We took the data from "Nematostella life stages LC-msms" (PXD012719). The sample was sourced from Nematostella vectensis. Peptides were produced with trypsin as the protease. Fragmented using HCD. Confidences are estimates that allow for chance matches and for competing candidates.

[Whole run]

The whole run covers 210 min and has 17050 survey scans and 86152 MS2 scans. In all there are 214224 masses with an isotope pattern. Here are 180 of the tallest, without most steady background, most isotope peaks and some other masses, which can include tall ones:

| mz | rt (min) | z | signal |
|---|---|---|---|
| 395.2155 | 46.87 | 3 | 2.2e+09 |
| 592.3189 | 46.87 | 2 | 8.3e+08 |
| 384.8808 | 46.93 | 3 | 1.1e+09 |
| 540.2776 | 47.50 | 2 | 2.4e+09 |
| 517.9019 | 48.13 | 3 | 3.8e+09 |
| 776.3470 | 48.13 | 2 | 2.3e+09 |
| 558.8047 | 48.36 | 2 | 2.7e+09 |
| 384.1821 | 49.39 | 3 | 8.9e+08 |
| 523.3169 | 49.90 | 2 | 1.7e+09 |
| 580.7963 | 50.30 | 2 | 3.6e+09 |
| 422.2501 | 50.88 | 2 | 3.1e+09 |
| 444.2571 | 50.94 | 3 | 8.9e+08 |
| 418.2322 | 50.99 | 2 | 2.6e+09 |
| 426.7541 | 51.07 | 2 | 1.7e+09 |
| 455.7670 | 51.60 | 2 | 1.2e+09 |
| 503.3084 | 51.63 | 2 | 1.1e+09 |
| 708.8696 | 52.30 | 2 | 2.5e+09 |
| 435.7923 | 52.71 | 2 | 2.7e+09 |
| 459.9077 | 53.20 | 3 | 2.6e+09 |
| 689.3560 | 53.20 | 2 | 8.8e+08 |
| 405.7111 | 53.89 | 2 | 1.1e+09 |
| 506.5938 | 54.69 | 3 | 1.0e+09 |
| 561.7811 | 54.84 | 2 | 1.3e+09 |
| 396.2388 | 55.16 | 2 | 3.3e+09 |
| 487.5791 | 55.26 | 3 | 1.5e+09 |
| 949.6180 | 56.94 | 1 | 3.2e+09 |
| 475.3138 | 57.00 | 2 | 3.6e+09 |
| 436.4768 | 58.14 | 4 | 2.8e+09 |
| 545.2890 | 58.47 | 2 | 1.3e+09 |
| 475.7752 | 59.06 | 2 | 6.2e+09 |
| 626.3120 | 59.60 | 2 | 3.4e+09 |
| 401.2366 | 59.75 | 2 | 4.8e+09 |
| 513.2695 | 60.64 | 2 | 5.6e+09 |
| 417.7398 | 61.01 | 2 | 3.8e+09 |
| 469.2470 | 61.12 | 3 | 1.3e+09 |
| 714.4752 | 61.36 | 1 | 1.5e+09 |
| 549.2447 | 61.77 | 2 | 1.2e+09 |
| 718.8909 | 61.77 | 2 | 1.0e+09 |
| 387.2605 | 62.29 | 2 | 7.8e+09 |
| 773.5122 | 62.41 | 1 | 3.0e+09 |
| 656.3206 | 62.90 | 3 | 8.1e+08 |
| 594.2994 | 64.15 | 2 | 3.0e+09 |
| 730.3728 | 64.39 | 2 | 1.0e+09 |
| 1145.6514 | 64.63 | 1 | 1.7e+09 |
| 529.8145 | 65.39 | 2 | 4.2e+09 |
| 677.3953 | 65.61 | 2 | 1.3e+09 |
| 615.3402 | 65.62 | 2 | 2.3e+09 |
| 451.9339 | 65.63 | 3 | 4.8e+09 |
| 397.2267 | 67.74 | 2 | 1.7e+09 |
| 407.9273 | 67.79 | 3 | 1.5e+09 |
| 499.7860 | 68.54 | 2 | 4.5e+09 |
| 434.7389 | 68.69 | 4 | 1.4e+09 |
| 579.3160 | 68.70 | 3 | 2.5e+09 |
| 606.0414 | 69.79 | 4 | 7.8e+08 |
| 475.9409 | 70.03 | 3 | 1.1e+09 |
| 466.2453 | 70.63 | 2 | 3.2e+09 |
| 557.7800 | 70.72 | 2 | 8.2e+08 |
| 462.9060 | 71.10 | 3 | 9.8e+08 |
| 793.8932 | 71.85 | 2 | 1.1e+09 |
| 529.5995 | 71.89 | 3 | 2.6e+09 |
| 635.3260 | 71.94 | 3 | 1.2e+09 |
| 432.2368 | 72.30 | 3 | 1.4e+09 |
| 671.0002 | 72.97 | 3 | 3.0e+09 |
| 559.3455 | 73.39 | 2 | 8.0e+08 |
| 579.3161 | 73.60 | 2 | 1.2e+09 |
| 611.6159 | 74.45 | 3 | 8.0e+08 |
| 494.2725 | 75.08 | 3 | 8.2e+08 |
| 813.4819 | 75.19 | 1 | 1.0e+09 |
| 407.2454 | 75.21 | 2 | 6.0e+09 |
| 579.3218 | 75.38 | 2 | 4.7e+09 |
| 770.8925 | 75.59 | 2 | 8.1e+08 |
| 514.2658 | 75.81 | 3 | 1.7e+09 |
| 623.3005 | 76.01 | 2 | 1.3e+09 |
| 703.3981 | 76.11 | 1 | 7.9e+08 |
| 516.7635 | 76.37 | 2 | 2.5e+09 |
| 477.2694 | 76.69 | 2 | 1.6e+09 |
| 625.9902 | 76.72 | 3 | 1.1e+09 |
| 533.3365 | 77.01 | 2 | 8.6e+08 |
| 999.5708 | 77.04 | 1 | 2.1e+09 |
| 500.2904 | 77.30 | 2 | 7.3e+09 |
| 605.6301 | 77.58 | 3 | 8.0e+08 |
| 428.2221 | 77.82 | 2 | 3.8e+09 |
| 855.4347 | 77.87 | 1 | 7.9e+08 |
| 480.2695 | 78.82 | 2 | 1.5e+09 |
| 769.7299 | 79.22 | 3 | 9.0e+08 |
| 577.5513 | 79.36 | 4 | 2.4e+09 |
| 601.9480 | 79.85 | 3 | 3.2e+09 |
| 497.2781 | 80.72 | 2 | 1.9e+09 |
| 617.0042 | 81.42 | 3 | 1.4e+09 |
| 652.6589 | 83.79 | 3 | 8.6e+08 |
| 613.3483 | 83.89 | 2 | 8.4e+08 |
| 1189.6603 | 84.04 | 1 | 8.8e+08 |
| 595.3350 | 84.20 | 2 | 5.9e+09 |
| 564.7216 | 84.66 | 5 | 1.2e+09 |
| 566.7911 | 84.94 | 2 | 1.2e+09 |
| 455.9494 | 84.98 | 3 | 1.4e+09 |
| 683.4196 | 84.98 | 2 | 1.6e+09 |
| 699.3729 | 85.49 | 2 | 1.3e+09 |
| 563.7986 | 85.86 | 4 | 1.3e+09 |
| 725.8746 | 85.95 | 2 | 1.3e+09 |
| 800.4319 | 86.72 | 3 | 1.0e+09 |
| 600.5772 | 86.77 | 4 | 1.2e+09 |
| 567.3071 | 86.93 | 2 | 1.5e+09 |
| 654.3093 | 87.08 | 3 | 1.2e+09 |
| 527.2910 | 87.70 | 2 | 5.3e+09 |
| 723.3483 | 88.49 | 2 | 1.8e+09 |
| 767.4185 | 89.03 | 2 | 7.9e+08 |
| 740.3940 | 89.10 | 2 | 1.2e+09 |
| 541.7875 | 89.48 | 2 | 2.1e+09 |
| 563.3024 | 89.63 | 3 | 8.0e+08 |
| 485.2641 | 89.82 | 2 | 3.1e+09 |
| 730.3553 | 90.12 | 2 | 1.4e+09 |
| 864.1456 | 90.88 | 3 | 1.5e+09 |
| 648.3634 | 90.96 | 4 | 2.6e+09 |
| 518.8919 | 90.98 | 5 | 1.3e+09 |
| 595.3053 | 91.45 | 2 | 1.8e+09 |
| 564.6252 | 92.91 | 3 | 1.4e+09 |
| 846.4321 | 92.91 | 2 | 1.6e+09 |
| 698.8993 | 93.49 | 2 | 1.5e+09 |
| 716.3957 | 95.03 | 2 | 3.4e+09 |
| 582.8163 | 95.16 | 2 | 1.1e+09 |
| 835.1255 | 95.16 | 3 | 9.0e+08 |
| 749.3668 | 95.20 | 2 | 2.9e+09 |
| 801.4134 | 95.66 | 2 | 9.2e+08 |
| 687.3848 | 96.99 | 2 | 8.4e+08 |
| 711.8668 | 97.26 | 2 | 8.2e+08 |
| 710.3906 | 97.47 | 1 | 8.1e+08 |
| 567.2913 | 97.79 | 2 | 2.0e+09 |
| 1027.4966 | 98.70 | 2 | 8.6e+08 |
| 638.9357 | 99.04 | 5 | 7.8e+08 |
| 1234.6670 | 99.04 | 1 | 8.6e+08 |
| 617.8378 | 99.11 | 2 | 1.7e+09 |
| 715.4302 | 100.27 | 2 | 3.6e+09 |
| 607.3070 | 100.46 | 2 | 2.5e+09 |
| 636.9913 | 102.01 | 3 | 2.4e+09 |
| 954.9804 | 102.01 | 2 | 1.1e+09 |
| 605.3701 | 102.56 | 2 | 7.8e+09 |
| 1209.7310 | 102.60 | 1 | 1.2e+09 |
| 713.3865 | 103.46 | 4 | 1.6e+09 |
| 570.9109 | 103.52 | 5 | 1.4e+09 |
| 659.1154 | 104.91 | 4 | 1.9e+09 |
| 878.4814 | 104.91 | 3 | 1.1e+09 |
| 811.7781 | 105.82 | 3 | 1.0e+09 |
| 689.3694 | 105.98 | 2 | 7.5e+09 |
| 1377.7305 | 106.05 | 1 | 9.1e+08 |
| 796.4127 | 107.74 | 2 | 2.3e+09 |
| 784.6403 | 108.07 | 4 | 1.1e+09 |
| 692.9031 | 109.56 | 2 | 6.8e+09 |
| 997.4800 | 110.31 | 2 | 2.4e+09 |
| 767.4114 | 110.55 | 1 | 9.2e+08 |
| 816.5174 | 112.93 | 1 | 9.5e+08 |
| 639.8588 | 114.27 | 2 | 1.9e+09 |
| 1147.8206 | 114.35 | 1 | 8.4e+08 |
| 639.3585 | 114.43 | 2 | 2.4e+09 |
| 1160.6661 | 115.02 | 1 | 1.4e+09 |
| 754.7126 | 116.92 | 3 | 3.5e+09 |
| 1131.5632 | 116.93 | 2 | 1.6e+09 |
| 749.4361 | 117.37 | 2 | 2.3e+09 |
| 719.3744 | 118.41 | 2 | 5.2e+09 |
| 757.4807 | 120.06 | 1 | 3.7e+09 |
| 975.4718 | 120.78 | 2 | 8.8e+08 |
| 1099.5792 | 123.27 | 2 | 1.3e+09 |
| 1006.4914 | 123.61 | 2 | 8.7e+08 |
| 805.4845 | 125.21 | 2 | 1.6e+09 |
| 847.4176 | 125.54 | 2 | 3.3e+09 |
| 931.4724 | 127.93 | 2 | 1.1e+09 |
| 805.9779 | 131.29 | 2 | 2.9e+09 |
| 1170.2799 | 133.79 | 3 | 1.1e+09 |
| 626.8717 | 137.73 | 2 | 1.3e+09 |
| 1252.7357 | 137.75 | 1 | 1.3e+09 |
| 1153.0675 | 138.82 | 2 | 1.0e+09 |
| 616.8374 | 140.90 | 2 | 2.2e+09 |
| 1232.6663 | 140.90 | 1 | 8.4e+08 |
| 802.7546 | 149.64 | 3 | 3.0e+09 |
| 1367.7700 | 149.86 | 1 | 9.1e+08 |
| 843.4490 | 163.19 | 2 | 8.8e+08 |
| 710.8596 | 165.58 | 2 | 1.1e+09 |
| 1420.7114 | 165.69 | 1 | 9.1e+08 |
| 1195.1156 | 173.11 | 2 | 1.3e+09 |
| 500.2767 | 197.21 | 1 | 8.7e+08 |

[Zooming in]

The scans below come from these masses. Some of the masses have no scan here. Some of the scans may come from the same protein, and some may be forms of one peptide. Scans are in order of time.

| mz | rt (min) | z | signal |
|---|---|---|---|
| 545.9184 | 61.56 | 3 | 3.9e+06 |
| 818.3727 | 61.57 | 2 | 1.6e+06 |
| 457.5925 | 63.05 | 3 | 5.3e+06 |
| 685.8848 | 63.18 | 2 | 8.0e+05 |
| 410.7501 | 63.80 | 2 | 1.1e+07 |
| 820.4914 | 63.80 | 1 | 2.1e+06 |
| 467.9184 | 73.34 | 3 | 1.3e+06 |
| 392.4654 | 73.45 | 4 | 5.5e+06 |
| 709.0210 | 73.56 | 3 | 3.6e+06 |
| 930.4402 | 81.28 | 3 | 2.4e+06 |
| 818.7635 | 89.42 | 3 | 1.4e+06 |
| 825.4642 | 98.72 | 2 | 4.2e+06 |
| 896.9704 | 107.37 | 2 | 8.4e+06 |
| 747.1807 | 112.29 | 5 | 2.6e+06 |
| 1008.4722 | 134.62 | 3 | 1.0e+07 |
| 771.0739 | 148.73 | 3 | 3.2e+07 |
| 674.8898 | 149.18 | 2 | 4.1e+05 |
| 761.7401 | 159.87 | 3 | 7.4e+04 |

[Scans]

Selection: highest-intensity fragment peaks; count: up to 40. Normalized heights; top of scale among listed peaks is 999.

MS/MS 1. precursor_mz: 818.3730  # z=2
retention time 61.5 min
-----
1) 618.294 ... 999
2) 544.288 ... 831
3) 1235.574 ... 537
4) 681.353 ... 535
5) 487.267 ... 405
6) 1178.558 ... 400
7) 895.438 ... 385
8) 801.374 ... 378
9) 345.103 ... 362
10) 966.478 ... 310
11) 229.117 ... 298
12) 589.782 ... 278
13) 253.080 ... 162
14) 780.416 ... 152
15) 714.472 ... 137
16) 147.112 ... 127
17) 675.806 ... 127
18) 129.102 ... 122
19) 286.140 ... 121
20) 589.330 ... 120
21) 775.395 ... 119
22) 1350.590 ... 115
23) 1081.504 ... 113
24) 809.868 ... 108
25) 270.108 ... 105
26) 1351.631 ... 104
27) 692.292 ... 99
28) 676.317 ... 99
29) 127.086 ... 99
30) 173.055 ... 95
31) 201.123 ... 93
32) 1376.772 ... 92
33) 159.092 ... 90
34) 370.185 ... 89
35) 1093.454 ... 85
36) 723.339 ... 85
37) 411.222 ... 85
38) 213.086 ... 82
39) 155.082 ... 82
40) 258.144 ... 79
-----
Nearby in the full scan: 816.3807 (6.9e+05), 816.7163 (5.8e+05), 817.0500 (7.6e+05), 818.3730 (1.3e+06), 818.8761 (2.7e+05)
Ranked matches:
- GDIDGPDADVHGPGWK: 0.99
Protein: Neuroblast differentiation-associated protein AHNAK-like (NEMVEDRAFT_v1g192832, A7SRT1)
Labelled peaks: 127.086 -> internal GP-CO, 129.102 -> y1-H2O, 147.112 -> y1, 155.082 -> internal GP, 159.092 -> imm(W), 173.055 -> b2, 201.123 -> internal DI-CO, 213.086 -> internal PD, 229.117 -> internal DI, 258.144 -> a3, 270.108 -> internal DGP, 286.140 -> b3, 487.267 -> y4, 544.288 -> y5, 589.782 -> y11(2+), 618.294 -> y12(2+), 675.806 -> y13(2+), 681.353 -> y6, 723.339 -> y14-H2O(2+), 780.416 -> y7, 809.868 -> precursor-NH3(2+), 895.438 -> y8, 966.478 -> y9, 1081.504 -> y10, 1178.558 -> y11, 1235.574 -> y12, 1350.590 -> y13

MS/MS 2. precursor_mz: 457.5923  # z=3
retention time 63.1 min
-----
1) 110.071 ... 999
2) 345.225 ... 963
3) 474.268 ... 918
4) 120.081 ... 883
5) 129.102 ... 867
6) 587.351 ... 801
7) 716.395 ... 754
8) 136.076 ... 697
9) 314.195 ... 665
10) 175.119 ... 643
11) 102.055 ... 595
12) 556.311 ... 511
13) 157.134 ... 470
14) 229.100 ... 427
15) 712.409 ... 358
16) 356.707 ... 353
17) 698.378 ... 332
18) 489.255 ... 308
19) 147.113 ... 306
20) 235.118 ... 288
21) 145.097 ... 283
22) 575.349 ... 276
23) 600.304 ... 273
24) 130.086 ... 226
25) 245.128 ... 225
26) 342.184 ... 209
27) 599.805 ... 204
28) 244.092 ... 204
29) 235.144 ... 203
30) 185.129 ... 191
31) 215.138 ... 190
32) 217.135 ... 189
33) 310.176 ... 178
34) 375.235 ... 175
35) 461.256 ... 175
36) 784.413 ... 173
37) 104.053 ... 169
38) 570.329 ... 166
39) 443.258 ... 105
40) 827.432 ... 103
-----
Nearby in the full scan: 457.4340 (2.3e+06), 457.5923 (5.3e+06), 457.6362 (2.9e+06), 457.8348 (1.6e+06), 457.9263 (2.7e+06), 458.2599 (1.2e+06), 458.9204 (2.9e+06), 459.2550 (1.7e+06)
Ranked matches:
- ALKNEVELEGLR: 0.99
Protein: Xaa-Pro aminopeptidase 1 (NEMVEDRAFT_v1g173120, A7SQ75)
Labelled peaks: 102.055 -> imm(E), 157.134 -> a2, 175.119 -> y1, 185.129 -> b2, 345.225 -> y3, 474.268 -> y4, 556.311 -> b5, 570.329 -> y5-NH3, 587.351 -> y5, 698.378 -> y6-H2O, 716.395 -> y6

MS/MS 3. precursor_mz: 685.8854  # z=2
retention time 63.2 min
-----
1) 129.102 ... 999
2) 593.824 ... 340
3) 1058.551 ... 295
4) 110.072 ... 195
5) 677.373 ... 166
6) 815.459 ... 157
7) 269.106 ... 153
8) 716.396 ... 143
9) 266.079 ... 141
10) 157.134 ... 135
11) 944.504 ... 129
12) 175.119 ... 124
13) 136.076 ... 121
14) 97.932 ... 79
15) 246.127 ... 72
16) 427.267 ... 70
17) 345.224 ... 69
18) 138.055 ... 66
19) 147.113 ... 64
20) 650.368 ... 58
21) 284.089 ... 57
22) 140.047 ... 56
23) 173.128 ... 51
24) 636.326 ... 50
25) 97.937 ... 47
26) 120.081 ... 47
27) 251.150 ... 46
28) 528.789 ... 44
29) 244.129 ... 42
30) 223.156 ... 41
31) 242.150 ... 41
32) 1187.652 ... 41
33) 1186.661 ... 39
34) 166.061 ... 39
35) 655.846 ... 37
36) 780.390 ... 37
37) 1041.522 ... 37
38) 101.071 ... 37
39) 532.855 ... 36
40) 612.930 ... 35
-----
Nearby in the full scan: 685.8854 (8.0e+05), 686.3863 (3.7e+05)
Same neutral mass as scan 2, in a different charge state and at about the same time. The peaks in common include scan 2's y1, y3 and y6.
Ranked matches:
- ALKNEVELEGLR: 0.99
Protein: Xaa-Pro aminopeptidase 1 (NEMVEDRAFT_v1g173120, A7SQ75)
Labelled peaks: 157.134 -> a2, 175.119 -> y1, 345.224 -> y3, 427.267 -> b4, 593.824 -> y10(2+), 650.368 -> y11(2+), 677.373 -> precursor-NH3(2+), 716.396 -> y6, 815.459 -> y7, 944.504 -> y8, 1041.522 -> y9-NH3, 1058.551 -> y9

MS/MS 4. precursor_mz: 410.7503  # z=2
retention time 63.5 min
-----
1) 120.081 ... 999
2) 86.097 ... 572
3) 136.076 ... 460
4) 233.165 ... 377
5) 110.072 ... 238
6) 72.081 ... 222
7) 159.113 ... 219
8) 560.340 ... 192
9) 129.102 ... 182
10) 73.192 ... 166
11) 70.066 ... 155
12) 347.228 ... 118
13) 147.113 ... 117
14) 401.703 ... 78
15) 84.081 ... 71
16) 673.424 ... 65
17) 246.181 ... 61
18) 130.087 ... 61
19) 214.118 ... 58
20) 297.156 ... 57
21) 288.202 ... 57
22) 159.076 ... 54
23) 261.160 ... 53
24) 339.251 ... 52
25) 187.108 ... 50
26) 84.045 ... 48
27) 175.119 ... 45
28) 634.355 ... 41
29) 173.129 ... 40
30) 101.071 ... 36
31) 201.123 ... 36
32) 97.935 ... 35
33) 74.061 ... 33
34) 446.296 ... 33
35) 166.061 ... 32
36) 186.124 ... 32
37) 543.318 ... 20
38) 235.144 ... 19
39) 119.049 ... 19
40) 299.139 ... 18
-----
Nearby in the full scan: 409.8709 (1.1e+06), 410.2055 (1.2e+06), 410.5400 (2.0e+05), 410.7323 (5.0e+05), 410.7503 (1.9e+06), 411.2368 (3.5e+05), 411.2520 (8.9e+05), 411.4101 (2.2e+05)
Ranked matches:
- FLNVTVK: 0.99
Protein: ATP synthase subunit (NEMVEDRAFT_v1g186925, A7S8G1)
Labelled peaks: 72.081 -> imm(V), 74.061 -> imm(T), 84.081 -> imm(K-NH3), 86.097 -> imm(L/I), 120.081 -> imm(F), 129.102 -> y1-H2O, 130.087 -> y1-NH3, 147.113 -> y1, 173.129 -> internal VT-CO, 186.124 -> internal NV-CO, 201.123 -> internal VT, 214.118 -> internal NV, 233.165 -> a2, 246.181 -> y2, 261.160 -> b2, 347.228 -> y3, 446.296 -> y4, 543.318 -> y5-NH3, 560.340 -> y5, 673.424 -> y6

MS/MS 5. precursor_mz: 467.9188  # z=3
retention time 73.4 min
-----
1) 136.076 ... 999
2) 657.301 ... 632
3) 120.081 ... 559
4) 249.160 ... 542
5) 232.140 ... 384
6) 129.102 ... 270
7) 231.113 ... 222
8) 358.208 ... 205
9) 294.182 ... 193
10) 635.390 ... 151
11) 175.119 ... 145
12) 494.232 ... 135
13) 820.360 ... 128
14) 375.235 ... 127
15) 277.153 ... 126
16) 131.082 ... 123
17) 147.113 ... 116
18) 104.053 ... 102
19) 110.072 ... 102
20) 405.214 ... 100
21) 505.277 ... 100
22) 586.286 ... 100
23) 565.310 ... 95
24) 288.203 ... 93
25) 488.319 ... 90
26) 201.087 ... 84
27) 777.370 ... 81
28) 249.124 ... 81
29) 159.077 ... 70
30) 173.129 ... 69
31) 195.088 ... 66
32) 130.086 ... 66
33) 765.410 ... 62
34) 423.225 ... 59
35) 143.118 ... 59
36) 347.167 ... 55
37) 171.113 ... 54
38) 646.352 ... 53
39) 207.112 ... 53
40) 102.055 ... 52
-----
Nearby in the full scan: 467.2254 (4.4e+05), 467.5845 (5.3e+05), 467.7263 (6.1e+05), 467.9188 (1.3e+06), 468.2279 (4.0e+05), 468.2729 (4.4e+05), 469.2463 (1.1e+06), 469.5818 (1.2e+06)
Ranked matches:
- GHVSLAMTVFPNK with an M+1 precursor: 0.85
Protein: Xaa-Pro aminopeptidase 1 (NEMVEDRAFT_v1g173120, A7SQ75)
Labelled peaks: 104.053 -> imm(M), 110.072 -> imm(H), 120.081 -> imm(F), 129.102 -> y1-H2O, 130.086 -> y1-NH3, 131.082 -> y2(2+), 147.113 -> y1, 195.088 -> b2, 358.208 -> y3, 505.277 -> y4, 565.310 -> b6

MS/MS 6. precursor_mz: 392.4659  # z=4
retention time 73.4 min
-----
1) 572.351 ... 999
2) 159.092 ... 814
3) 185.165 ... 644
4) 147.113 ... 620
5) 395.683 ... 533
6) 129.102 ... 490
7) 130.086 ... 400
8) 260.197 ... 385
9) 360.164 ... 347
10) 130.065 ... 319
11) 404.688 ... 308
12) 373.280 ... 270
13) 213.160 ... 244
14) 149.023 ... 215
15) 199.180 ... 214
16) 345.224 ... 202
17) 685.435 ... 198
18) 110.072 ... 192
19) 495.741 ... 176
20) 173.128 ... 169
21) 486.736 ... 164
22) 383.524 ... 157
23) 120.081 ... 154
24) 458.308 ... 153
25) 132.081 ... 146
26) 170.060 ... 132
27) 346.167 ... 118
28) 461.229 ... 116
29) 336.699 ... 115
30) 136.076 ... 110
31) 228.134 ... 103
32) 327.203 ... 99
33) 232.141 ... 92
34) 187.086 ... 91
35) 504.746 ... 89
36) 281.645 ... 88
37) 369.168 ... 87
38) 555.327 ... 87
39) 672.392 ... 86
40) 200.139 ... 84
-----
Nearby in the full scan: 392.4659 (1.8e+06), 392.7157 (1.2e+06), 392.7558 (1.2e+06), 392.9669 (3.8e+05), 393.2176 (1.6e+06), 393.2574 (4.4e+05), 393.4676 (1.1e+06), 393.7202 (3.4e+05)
Ranked matches:
- EQGRHEALSWLLK: 0.99
Protein: Xaa-Pro aminopeptidase 1 (NEMVEDRAFT_v1g173120, A7SQ75)
Labelled peaks: 110.072 -> imm(H), 129.102 -> y1-H2O, 130.086 -> y1-NH3, 147.113 -> y1, 159.092 -> imm(W), 260.197 -> y2, 360.164 -> b6-H2O(2+), 369.168 -> b6(2+), 373.280 -> y3, 395.683 -> b7-H2O(2+), 404.688 -> b7(2+), 461.229 -> b8(2+), 495.741 -> b9-H2O(2+), 504.746 -> b9(2+)

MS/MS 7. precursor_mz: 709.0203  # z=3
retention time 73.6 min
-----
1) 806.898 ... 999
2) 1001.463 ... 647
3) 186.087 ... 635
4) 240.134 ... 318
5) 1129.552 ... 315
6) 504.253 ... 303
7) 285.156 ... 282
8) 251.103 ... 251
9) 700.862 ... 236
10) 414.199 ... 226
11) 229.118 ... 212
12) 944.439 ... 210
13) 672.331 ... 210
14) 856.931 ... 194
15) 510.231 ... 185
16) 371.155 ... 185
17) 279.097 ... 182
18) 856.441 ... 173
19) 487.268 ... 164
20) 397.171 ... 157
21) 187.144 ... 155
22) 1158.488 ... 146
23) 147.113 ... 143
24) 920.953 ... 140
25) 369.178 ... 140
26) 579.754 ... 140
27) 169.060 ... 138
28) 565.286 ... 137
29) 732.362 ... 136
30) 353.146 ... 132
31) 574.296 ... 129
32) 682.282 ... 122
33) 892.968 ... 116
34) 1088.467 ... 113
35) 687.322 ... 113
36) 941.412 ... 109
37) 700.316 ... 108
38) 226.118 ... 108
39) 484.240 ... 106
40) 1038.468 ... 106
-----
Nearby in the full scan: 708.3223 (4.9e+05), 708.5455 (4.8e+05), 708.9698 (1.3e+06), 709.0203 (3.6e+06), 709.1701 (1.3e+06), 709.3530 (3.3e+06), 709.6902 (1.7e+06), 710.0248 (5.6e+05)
Ranked matches:
- ANVEVPDASIKGPDIDGSAGGR: 0.90
Protein: Neuroblast differentiation-associated protein AHNAK-like (NEMVEDRAFT_v1g192832, A7SRT1)
Labelled peaks: 169.060 -> b2-NH3, 186.087 -> b2, 229.118 -> internal VE, 285.156 -> b3, 371.155 -> internal PDAS, 397.171 -> b4-NH3, 414.199 -> b4, 484.240 -> internal PDASI, 504.253 -> y6, 565.286 -> y12(2+), 700.862 -> y15(2+), 732.362 -> y8, 806.898 -> y17(2+), 856.441 -> y18(2+), 920.953 -> y19(2+), 944.439 -> y10, 1001.463 -> y11, 1129.552 -> y12

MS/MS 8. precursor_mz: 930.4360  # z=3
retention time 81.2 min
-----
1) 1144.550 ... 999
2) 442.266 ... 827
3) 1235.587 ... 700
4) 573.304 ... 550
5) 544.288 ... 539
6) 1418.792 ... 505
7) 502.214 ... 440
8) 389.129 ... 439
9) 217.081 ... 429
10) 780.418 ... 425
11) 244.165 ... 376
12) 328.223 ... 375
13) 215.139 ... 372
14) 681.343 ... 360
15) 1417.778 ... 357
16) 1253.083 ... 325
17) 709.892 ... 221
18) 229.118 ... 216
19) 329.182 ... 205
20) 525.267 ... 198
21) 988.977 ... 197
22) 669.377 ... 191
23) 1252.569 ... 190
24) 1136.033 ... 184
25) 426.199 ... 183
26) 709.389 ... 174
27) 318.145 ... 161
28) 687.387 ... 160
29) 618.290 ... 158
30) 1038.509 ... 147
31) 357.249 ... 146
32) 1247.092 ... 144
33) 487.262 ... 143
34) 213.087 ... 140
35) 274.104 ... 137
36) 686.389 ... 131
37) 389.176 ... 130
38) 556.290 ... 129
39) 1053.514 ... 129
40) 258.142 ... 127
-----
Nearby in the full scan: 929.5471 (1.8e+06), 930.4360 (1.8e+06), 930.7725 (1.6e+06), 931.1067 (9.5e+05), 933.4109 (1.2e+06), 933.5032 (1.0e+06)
Compared with scan 1, the neutral mass is about 1153.55 Da heavier. Shared peaks include scan 1's y4, y5, y6, y7, y12 and y12(2+). Shifted by that mass, divided by the ion's charge: scan 1's y13(2+) to 1252.569 (y24(2+) here).
Ranked matches:
- GDIDTPDVNVKGDIDGPDADVHGPGWK: 0.90
Protein: Neuroblast differentiation-associated protein AHNAK-like (NEMVEDRAFT_v1g192832, A7SRT1)
Labelled peaks: 258.142 -> a3, 426.199 -> internal PDVN, 487.262 -> y4, 502.214 -> b5, 525.267 -> internal PDVNV, 544.288 -> y5, 618.290 -> y12(2+), 681.343 -> y6, 780.418 -> y7, 988.977 -> y19(2+), 1038.509 -> y20(2+), 1136.033 -> y22-NH3(2+), 1144.550 -> y22(2+), 1235.587 -> y12, 1252.569 -> y24(2+)

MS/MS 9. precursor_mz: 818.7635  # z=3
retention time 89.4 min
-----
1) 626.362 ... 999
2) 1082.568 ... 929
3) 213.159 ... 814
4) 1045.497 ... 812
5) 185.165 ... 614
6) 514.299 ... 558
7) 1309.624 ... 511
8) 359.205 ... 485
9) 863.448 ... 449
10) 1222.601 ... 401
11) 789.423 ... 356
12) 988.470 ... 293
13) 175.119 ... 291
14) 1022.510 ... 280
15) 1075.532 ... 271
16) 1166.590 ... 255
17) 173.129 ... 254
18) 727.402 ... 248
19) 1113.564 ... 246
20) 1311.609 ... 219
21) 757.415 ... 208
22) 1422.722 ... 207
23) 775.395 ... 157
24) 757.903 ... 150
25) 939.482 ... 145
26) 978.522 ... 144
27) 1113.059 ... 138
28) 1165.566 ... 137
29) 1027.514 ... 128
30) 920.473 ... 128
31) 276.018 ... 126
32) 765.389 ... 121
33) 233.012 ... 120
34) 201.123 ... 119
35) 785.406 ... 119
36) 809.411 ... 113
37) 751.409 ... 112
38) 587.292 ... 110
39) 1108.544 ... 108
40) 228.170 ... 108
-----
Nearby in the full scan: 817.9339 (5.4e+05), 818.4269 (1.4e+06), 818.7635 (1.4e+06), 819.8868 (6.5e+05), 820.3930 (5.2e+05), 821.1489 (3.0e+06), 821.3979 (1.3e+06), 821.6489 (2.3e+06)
Ranked matches:
- VKGDVDIPDINLKGPDFDGPNVK with an M+2 precursor: 0.90
Protein: Neuroblast differentiation-associated protein AHNAK-like (NEMVEDRAFT_v1g192832, A7SRT1)
Labelled peaks: 228.170 -> b2, 514.299 -> y5, 587.292 -> y11(2+), 727.402 -> b7, 757.415 -> y14(2+), 863.448 -> y16(2+), 939.482 -> b9, 988.470 -> y9, 1045.497 -> y10, 1075.532 -> y20-H2O(2+), 1113.059 -> y21(2+), 1113.564 -> y21(2+) iso1, 1166.590 -> b11

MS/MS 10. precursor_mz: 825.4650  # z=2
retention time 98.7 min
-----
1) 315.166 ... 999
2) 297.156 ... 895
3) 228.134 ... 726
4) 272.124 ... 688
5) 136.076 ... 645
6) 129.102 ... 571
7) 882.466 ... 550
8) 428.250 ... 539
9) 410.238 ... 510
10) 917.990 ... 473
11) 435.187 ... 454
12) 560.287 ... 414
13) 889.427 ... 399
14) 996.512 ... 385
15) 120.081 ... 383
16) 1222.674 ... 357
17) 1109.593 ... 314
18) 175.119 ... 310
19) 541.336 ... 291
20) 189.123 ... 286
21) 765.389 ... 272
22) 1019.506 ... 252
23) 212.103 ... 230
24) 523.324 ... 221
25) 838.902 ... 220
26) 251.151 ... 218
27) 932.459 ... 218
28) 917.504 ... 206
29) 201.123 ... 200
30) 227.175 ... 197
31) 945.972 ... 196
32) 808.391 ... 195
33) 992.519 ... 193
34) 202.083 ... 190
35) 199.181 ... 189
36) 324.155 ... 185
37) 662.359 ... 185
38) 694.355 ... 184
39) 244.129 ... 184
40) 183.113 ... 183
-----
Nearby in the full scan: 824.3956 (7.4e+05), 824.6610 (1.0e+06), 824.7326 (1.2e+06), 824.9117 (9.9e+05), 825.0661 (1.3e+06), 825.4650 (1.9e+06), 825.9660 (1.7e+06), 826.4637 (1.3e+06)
Ranked matches:
- INSILLNPSHLSTAAV: 0.90
Protein: Large ribosomal subunit protein bL21m (NEMVEDRAFT_v1g233033, A7SD11)
Labelled peaks: 183.113 -> internal SI-H2O, 189.123 -> y2, 199.181 -> internal IL-CO, 201.123 -> internal SI, 202.083 -> internal NS, 212.103 -> internal NP, 227.175 -> internal IL, 228.134 -> b2, 244.129 -> internal TAA, 251.151 -> internal HL, 297.156 -> b3-H2O, 315.166 -> b3, 410.238 -> b4-H2O, 428.250 -> b4, 523.324 -> b5-H2O, 541.336 -> b5, 882.466 -> y9, 996.512 -> y10, 1109.593 -> y11, 1222.674 -> y12

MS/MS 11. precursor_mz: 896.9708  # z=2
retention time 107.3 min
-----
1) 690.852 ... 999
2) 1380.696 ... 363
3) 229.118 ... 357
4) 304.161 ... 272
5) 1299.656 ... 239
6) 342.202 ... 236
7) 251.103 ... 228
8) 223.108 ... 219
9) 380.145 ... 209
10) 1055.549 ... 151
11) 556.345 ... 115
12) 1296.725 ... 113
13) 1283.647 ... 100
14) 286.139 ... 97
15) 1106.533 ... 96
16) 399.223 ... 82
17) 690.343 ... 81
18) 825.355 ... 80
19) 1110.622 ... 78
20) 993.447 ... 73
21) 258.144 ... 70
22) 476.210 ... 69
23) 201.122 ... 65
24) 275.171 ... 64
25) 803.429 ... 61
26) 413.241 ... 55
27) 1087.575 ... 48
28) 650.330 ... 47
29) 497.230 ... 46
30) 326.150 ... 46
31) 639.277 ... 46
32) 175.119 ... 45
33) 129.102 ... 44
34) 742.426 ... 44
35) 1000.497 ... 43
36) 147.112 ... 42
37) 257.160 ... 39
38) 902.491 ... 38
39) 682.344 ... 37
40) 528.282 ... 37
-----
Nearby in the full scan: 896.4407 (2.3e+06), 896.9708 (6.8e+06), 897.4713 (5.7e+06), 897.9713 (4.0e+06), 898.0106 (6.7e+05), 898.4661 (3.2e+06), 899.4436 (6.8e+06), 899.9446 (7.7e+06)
Ranked matches:
- VELAPPMPSEWPAIQK: 0.99
Protein: ATP synthase subunit (NEMVEDRAFT_v1g186925, A7S8G1)
Labelled peaks: 129.102 -> y1-H2O, 147.112 -> y1, 201.122 -> a2, 229.118 -> b2, 257.160 -> y2-H2O, 258.144 -> y2-NH3, 275.171 -> y2, 342.202 -> b3, 413.241 -> b4, 528.282 -> y9(2+), 556.345 -> y5, 639.277 -> internal PPMPSE, 682.344 -> y12-NH3(2+), 690.852 -> y12(2+), 742.426 -> y6, 1055.549 -> y9, 1283.647 -> y11, 1380.696 -> y12

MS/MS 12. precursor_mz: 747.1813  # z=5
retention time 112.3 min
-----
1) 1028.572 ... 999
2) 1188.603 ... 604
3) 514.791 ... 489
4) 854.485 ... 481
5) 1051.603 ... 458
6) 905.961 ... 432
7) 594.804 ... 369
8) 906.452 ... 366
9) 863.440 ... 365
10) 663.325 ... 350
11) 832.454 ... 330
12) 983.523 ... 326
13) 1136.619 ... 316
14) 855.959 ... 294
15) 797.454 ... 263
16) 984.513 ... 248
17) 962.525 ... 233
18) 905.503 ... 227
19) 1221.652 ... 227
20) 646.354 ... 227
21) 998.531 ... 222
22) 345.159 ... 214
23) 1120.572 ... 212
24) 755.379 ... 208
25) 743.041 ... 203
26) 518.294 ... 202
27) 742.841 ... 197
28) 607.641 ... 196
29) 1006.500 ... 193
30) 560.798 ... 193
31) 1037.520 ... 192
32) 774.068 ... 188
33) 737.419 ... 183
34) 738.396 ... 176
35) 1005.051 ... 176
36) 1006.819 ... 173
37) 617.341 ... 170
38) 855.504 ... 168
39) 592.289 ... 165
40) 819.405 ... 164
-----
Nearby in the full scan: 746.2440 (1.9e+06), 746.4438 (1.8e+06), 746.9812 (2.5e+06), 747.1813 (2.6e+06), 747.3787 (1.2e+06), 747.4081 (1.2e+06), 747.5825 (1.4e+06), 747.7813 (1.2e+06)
Ranked matches:
- KALWDVGLDYLHGTGHGVGC(+57.02)FLNVHEGPQGINLR with an M+2 precursor: 0.85
Protein: Xaa-Pro aminopeptidase 1 (NEMVEDRAFT_v1g173120, A7SQ75)
Labelled peaks: 560.798 -> y10(2+), 607.641 -> b17(3+), 797.454 -> y7, 819.405 -> y23(3+), 854.485 -> y8, 905.961 -> y16(2+), 983.523 -> y9, 998.531 -> b9, 1006.500 -> y28(3+), 1120.572 -> y10

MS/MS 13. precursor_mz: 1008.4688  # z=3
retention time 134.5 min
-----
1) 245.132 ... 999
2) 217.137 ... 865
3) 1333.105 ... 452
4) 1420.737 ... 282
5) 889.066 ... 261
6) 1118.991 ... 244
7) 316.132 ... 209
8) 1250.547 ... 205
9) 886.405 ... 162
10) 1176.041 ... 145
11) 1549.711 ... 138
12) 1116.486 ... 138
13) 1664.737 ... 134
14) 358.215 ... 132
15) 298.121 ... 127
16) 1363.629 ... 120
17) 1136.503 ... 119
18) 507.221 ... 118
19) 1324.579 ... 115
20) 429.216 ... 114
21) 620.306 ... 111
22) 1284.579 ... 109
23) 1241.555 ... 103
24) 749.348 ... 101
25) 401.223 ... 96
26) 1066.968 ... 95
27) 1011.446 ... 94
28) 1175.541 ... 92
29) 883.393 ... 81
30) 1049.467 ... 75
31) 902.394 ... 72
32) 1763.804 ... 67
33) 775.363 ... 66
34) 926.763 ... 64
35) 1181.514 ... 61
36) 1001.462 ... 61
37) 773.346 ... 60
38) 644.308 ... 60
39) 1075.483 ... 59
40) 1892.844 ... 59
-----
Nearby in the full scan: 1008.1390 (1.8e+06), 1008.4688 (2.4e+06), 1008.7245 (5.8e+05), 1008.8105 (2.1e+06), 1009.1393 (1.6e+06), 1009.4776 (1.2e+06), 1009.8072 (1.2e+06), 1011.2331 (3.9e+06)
Ranked matches:
- MLIPSMLSQEEVDWLNSYHELC(+57.02)AEK with an M+1 precursor: 0.99
Protein: Xaa-Pro aminopeptidase 1 (NEMVEDRAFT_v1g173120, A7SQ75)
Labelled peaks: 217.137 -> a2, 245.132 -> b2, 298.121 -> internal PSM-H2O, 316.132 -> internal PSM, 358.215 -> b3, 429.216 -> internal IPSM, 507.221 -> y4, 620.306 -> y5, 644.308 -> internal PSMLSQ, 749.348 -> y6, 775.363 -> y12(2+), 886.405 -> y7, 889.066 -> y22(3+), 926.763 -> y23(3+), 1011.446 -> y16(2+), 1049.467 -> y8, 1066.968 -> y17-NH3(2+), 1075.483 -> y17(2+), 1118.991 -> y18(2+), 1136.503 -> y9, 1175.541 -> y19(2+), 1176.041 -> y19(2+) iso1, 1250.547 -> y10, 1284.579 -> y21(2+), 1324.579 -> y22-NH3(2+), 1333.105 -> y22(2+), 1363.629 -> y11, 1549.711 -> y12, 1664.737 -> y13, 1763.804 -> y14, 1892.844 -> y15

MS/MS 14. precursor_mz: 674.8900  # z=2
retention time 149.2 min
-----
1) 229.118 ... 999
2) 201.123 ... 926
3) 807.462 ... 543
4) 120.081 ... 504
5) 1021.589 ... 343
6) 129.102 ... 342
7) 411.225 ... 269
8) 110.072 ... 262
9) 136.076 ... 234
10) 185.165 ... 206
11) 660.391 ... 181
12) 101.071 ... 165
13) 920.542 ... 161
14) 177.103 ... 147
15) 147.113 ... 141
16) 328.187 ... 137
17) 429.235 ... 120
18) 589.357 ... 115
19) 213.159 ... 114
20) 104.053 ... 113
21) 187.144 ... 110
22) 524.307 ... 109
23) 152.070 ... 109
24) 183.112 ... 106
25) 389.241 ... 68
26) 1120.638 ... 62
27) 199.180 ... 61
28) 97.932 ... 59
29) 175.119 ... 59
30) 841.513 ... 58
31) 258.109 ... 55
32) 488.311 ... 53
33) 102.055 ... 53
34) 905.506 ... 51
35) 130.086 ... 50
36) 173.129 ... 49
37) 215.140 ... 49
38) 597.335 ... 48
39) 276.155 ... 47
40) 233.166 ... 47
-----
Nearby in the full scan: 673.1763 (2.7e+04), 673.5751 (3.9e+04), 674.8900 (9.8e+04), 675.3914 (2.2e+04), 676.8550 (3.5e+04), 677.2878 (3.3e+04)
Ranked matches:
- DLVTIFATVIEK: 0.99
Protein: Large ribosomal subunit protein bL21m (NEMVEDRAFT_v1g233033, A7SD11)
Labelled peaks: 102.055 -> imm(E), 120.081 -> imm(F), 129.102 -> y1-H2O, 130.086 -> y1-NH3, 147.113 -> y1, 185.165 -> internal LV-CO, 187.144 -> internal TI-CO, 201.123 -> a2, 213.159 -> internal LV, 215.140 -> internal TI, 229.118 -> b2, 276.155 -> y2, 328.187 -> b3, 389.241 -> y3, 411.225 -> b4-H2O, 429.235 -> b4, 488.311 -> y4, 524.307 -> b5-H2O, 589.357 -> y5, 660.391 -> y6, 807.462 -> y7, 920.542 -> y8, 1021.589 -> y9

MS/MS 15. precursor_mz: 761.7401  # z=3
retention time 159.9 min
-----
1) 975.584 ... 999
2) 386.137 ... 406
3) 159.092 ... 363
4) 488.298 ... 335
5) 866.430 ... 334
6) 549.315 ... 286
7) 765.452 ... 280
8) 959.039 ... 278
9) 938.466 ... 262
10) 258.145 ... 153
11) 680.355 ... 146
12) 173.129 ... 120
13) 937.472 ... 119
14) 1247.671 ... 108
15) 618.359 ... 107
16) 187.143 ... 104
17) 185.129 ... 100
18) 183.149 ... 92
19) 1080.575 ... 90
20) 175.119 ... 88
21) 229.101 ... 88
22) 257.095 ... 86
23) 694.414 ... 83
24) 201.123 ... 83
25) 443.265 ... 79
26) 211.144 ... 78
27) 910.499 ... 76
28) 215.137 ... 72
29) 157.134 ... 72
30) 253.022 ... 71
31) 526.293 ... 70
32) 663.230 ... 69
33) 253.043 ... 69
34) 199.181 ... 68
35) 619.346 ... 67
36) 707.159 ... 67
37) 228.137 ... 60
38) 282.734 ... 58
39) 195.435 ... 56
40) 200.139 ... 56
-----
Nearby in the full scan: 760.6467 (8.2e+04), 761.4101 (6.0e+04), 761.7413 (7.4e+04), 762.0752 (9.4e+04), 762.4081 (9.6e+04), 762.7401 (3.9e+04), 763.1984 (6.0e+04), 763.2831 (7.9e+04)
Ranked matches:
- KATAFVLTALDDVAWMFNLR with an M+1 precursor: 0.90
Protein: Xaa-Pro aminopeptidase 1 (NEMVEDRAFT_v1g173120, A7SQ75)
Labelled peaks: 159.092 -> imm(W), 175.119 -> y1, 200.139 -> b2, 443.265 -> b9-H2O(2+), 549.315 -> y4, 618.359 -> b6, 680.355 -> y5, 866.430 -> y6, 937.472 -> y7

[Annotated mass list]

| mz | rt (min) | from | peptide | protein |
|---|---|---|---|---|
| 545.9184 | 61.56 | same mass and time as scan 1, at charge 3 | GDIDGPDADVHGPGWK | Neuroblast differentiation-associated protein AHNAK-like (A7SRT1) |
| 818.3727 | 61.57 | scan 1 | GDIDGPDADVHGPGWK | Neuroblast differentiation-associated protein AHNAK-like (A7SRT1) |
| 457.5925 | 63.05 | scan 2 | ALKNEVELEGLR | Xaa-Pro aminopeptidase 1 (A7SQ75) |
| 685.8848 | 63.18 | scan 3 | ALKNEVELEGLR | Xaa-Pro aminopeptidase 1 (A7SQ75) |
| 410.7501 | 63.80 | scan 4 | FLNVTVK | ATP synthase subunit (A7S8G1) |
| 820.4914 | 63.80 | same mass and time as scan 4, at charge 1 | FLNVTVK | ATP synthase subunit (A7S8G1) |
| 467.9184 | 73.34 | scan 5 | GHVSLAMTVFPNK with an M+1 precursor | Xaa-Pro aminopeptidase 1 (A7SQ75) |
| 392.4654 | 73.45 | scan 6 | EQGRHEALSWLLK | Xaa-Pro aminopeptidase 1 (A7SQ75) |
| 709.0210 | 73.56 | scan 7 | ANVEVPDASIKGPDIDGSAGGR | Neuroblast differentiation-associated protein AHNAK-like (A7SRT1) |
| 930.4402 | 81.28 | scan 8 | GDIDTPDVNVKGDIDGPDADVHGPGWK | Neuroblast differentiation-associated protein AHNAK-like (A7SRT1) |
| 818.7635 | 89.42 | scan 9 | VKGDVDIPDINLKGPDFDGPNVK with an M+2 precursor | Neuroblast differentiation-associated protein AHNAK-like (A7SRT1) |
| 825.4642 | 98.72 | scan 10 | INSILLNPSHLSTAAV | Large ribosomal subunit protein bL21m (A7SD11) |
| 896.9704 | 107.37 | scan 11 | VELAPPMPSEWPAIQK | ATP synthase subunit (A7S8G1) |
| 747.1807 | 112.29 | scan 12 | KALWDVGLDYLHGTGHGVGC(+57.02)FLNVHEGPQGINLR with an M+2 precursor | Xaa-Pro aminopeptidase 1 (A7SQ75) |
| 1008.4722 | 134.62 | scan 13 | MLIPSMLSQEEVDWLNSYHELC(+57.02)AEK with an M+1 precursor | Xaa-Pro aminopeptidase 1 (A7SQ75) |
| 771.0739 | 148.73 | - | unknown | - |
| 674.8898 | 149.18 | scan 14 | DLVTIFATVIEK | Large ribosomal subunit protein bL21m (A7SD11) |
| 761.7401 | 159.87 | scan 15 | KATAFVLTALDDVAWMFNLR with an M+1 precursor | Xaa-Pro aminopeptidase 1 (A7SQ75) |

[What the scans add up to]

- Scans 1, 7, 8 and 9: 4 peptides of Neuroblast differentiation-associated protein AHNAK-like (NEMVEDRAFT_v1g192832, A7SRT1). These scans cover residues 43-69, 404-425 and 547-569 of its 817 residues.
- Scans 2, 3, 5, 6, 12, 13 and 15: 6 peptides of Xaa-Pro aminopeptidase 1 (NEMVEDRAFT_v1g173120, A7SQ75). These scans cover residues 194-213, 346-357, 476-488, 500-533, 607-631 and 638-650 of its 656 residues.
- Scans 4 and 11: 2 peptides of ATP synthase subunit (NEMVEDRAFT_v1g186925, A7S8G1). These scans cover residues 47-62 and 76-82 of its 114 residues.
- Scans 10 and 14: 2 peptides of Large ribosomal subunit protein bL21m (NEMVEDRAFT_v1g233033, A7SD11). These scans cover residues 165-176 and 208-223 of its 223 residues.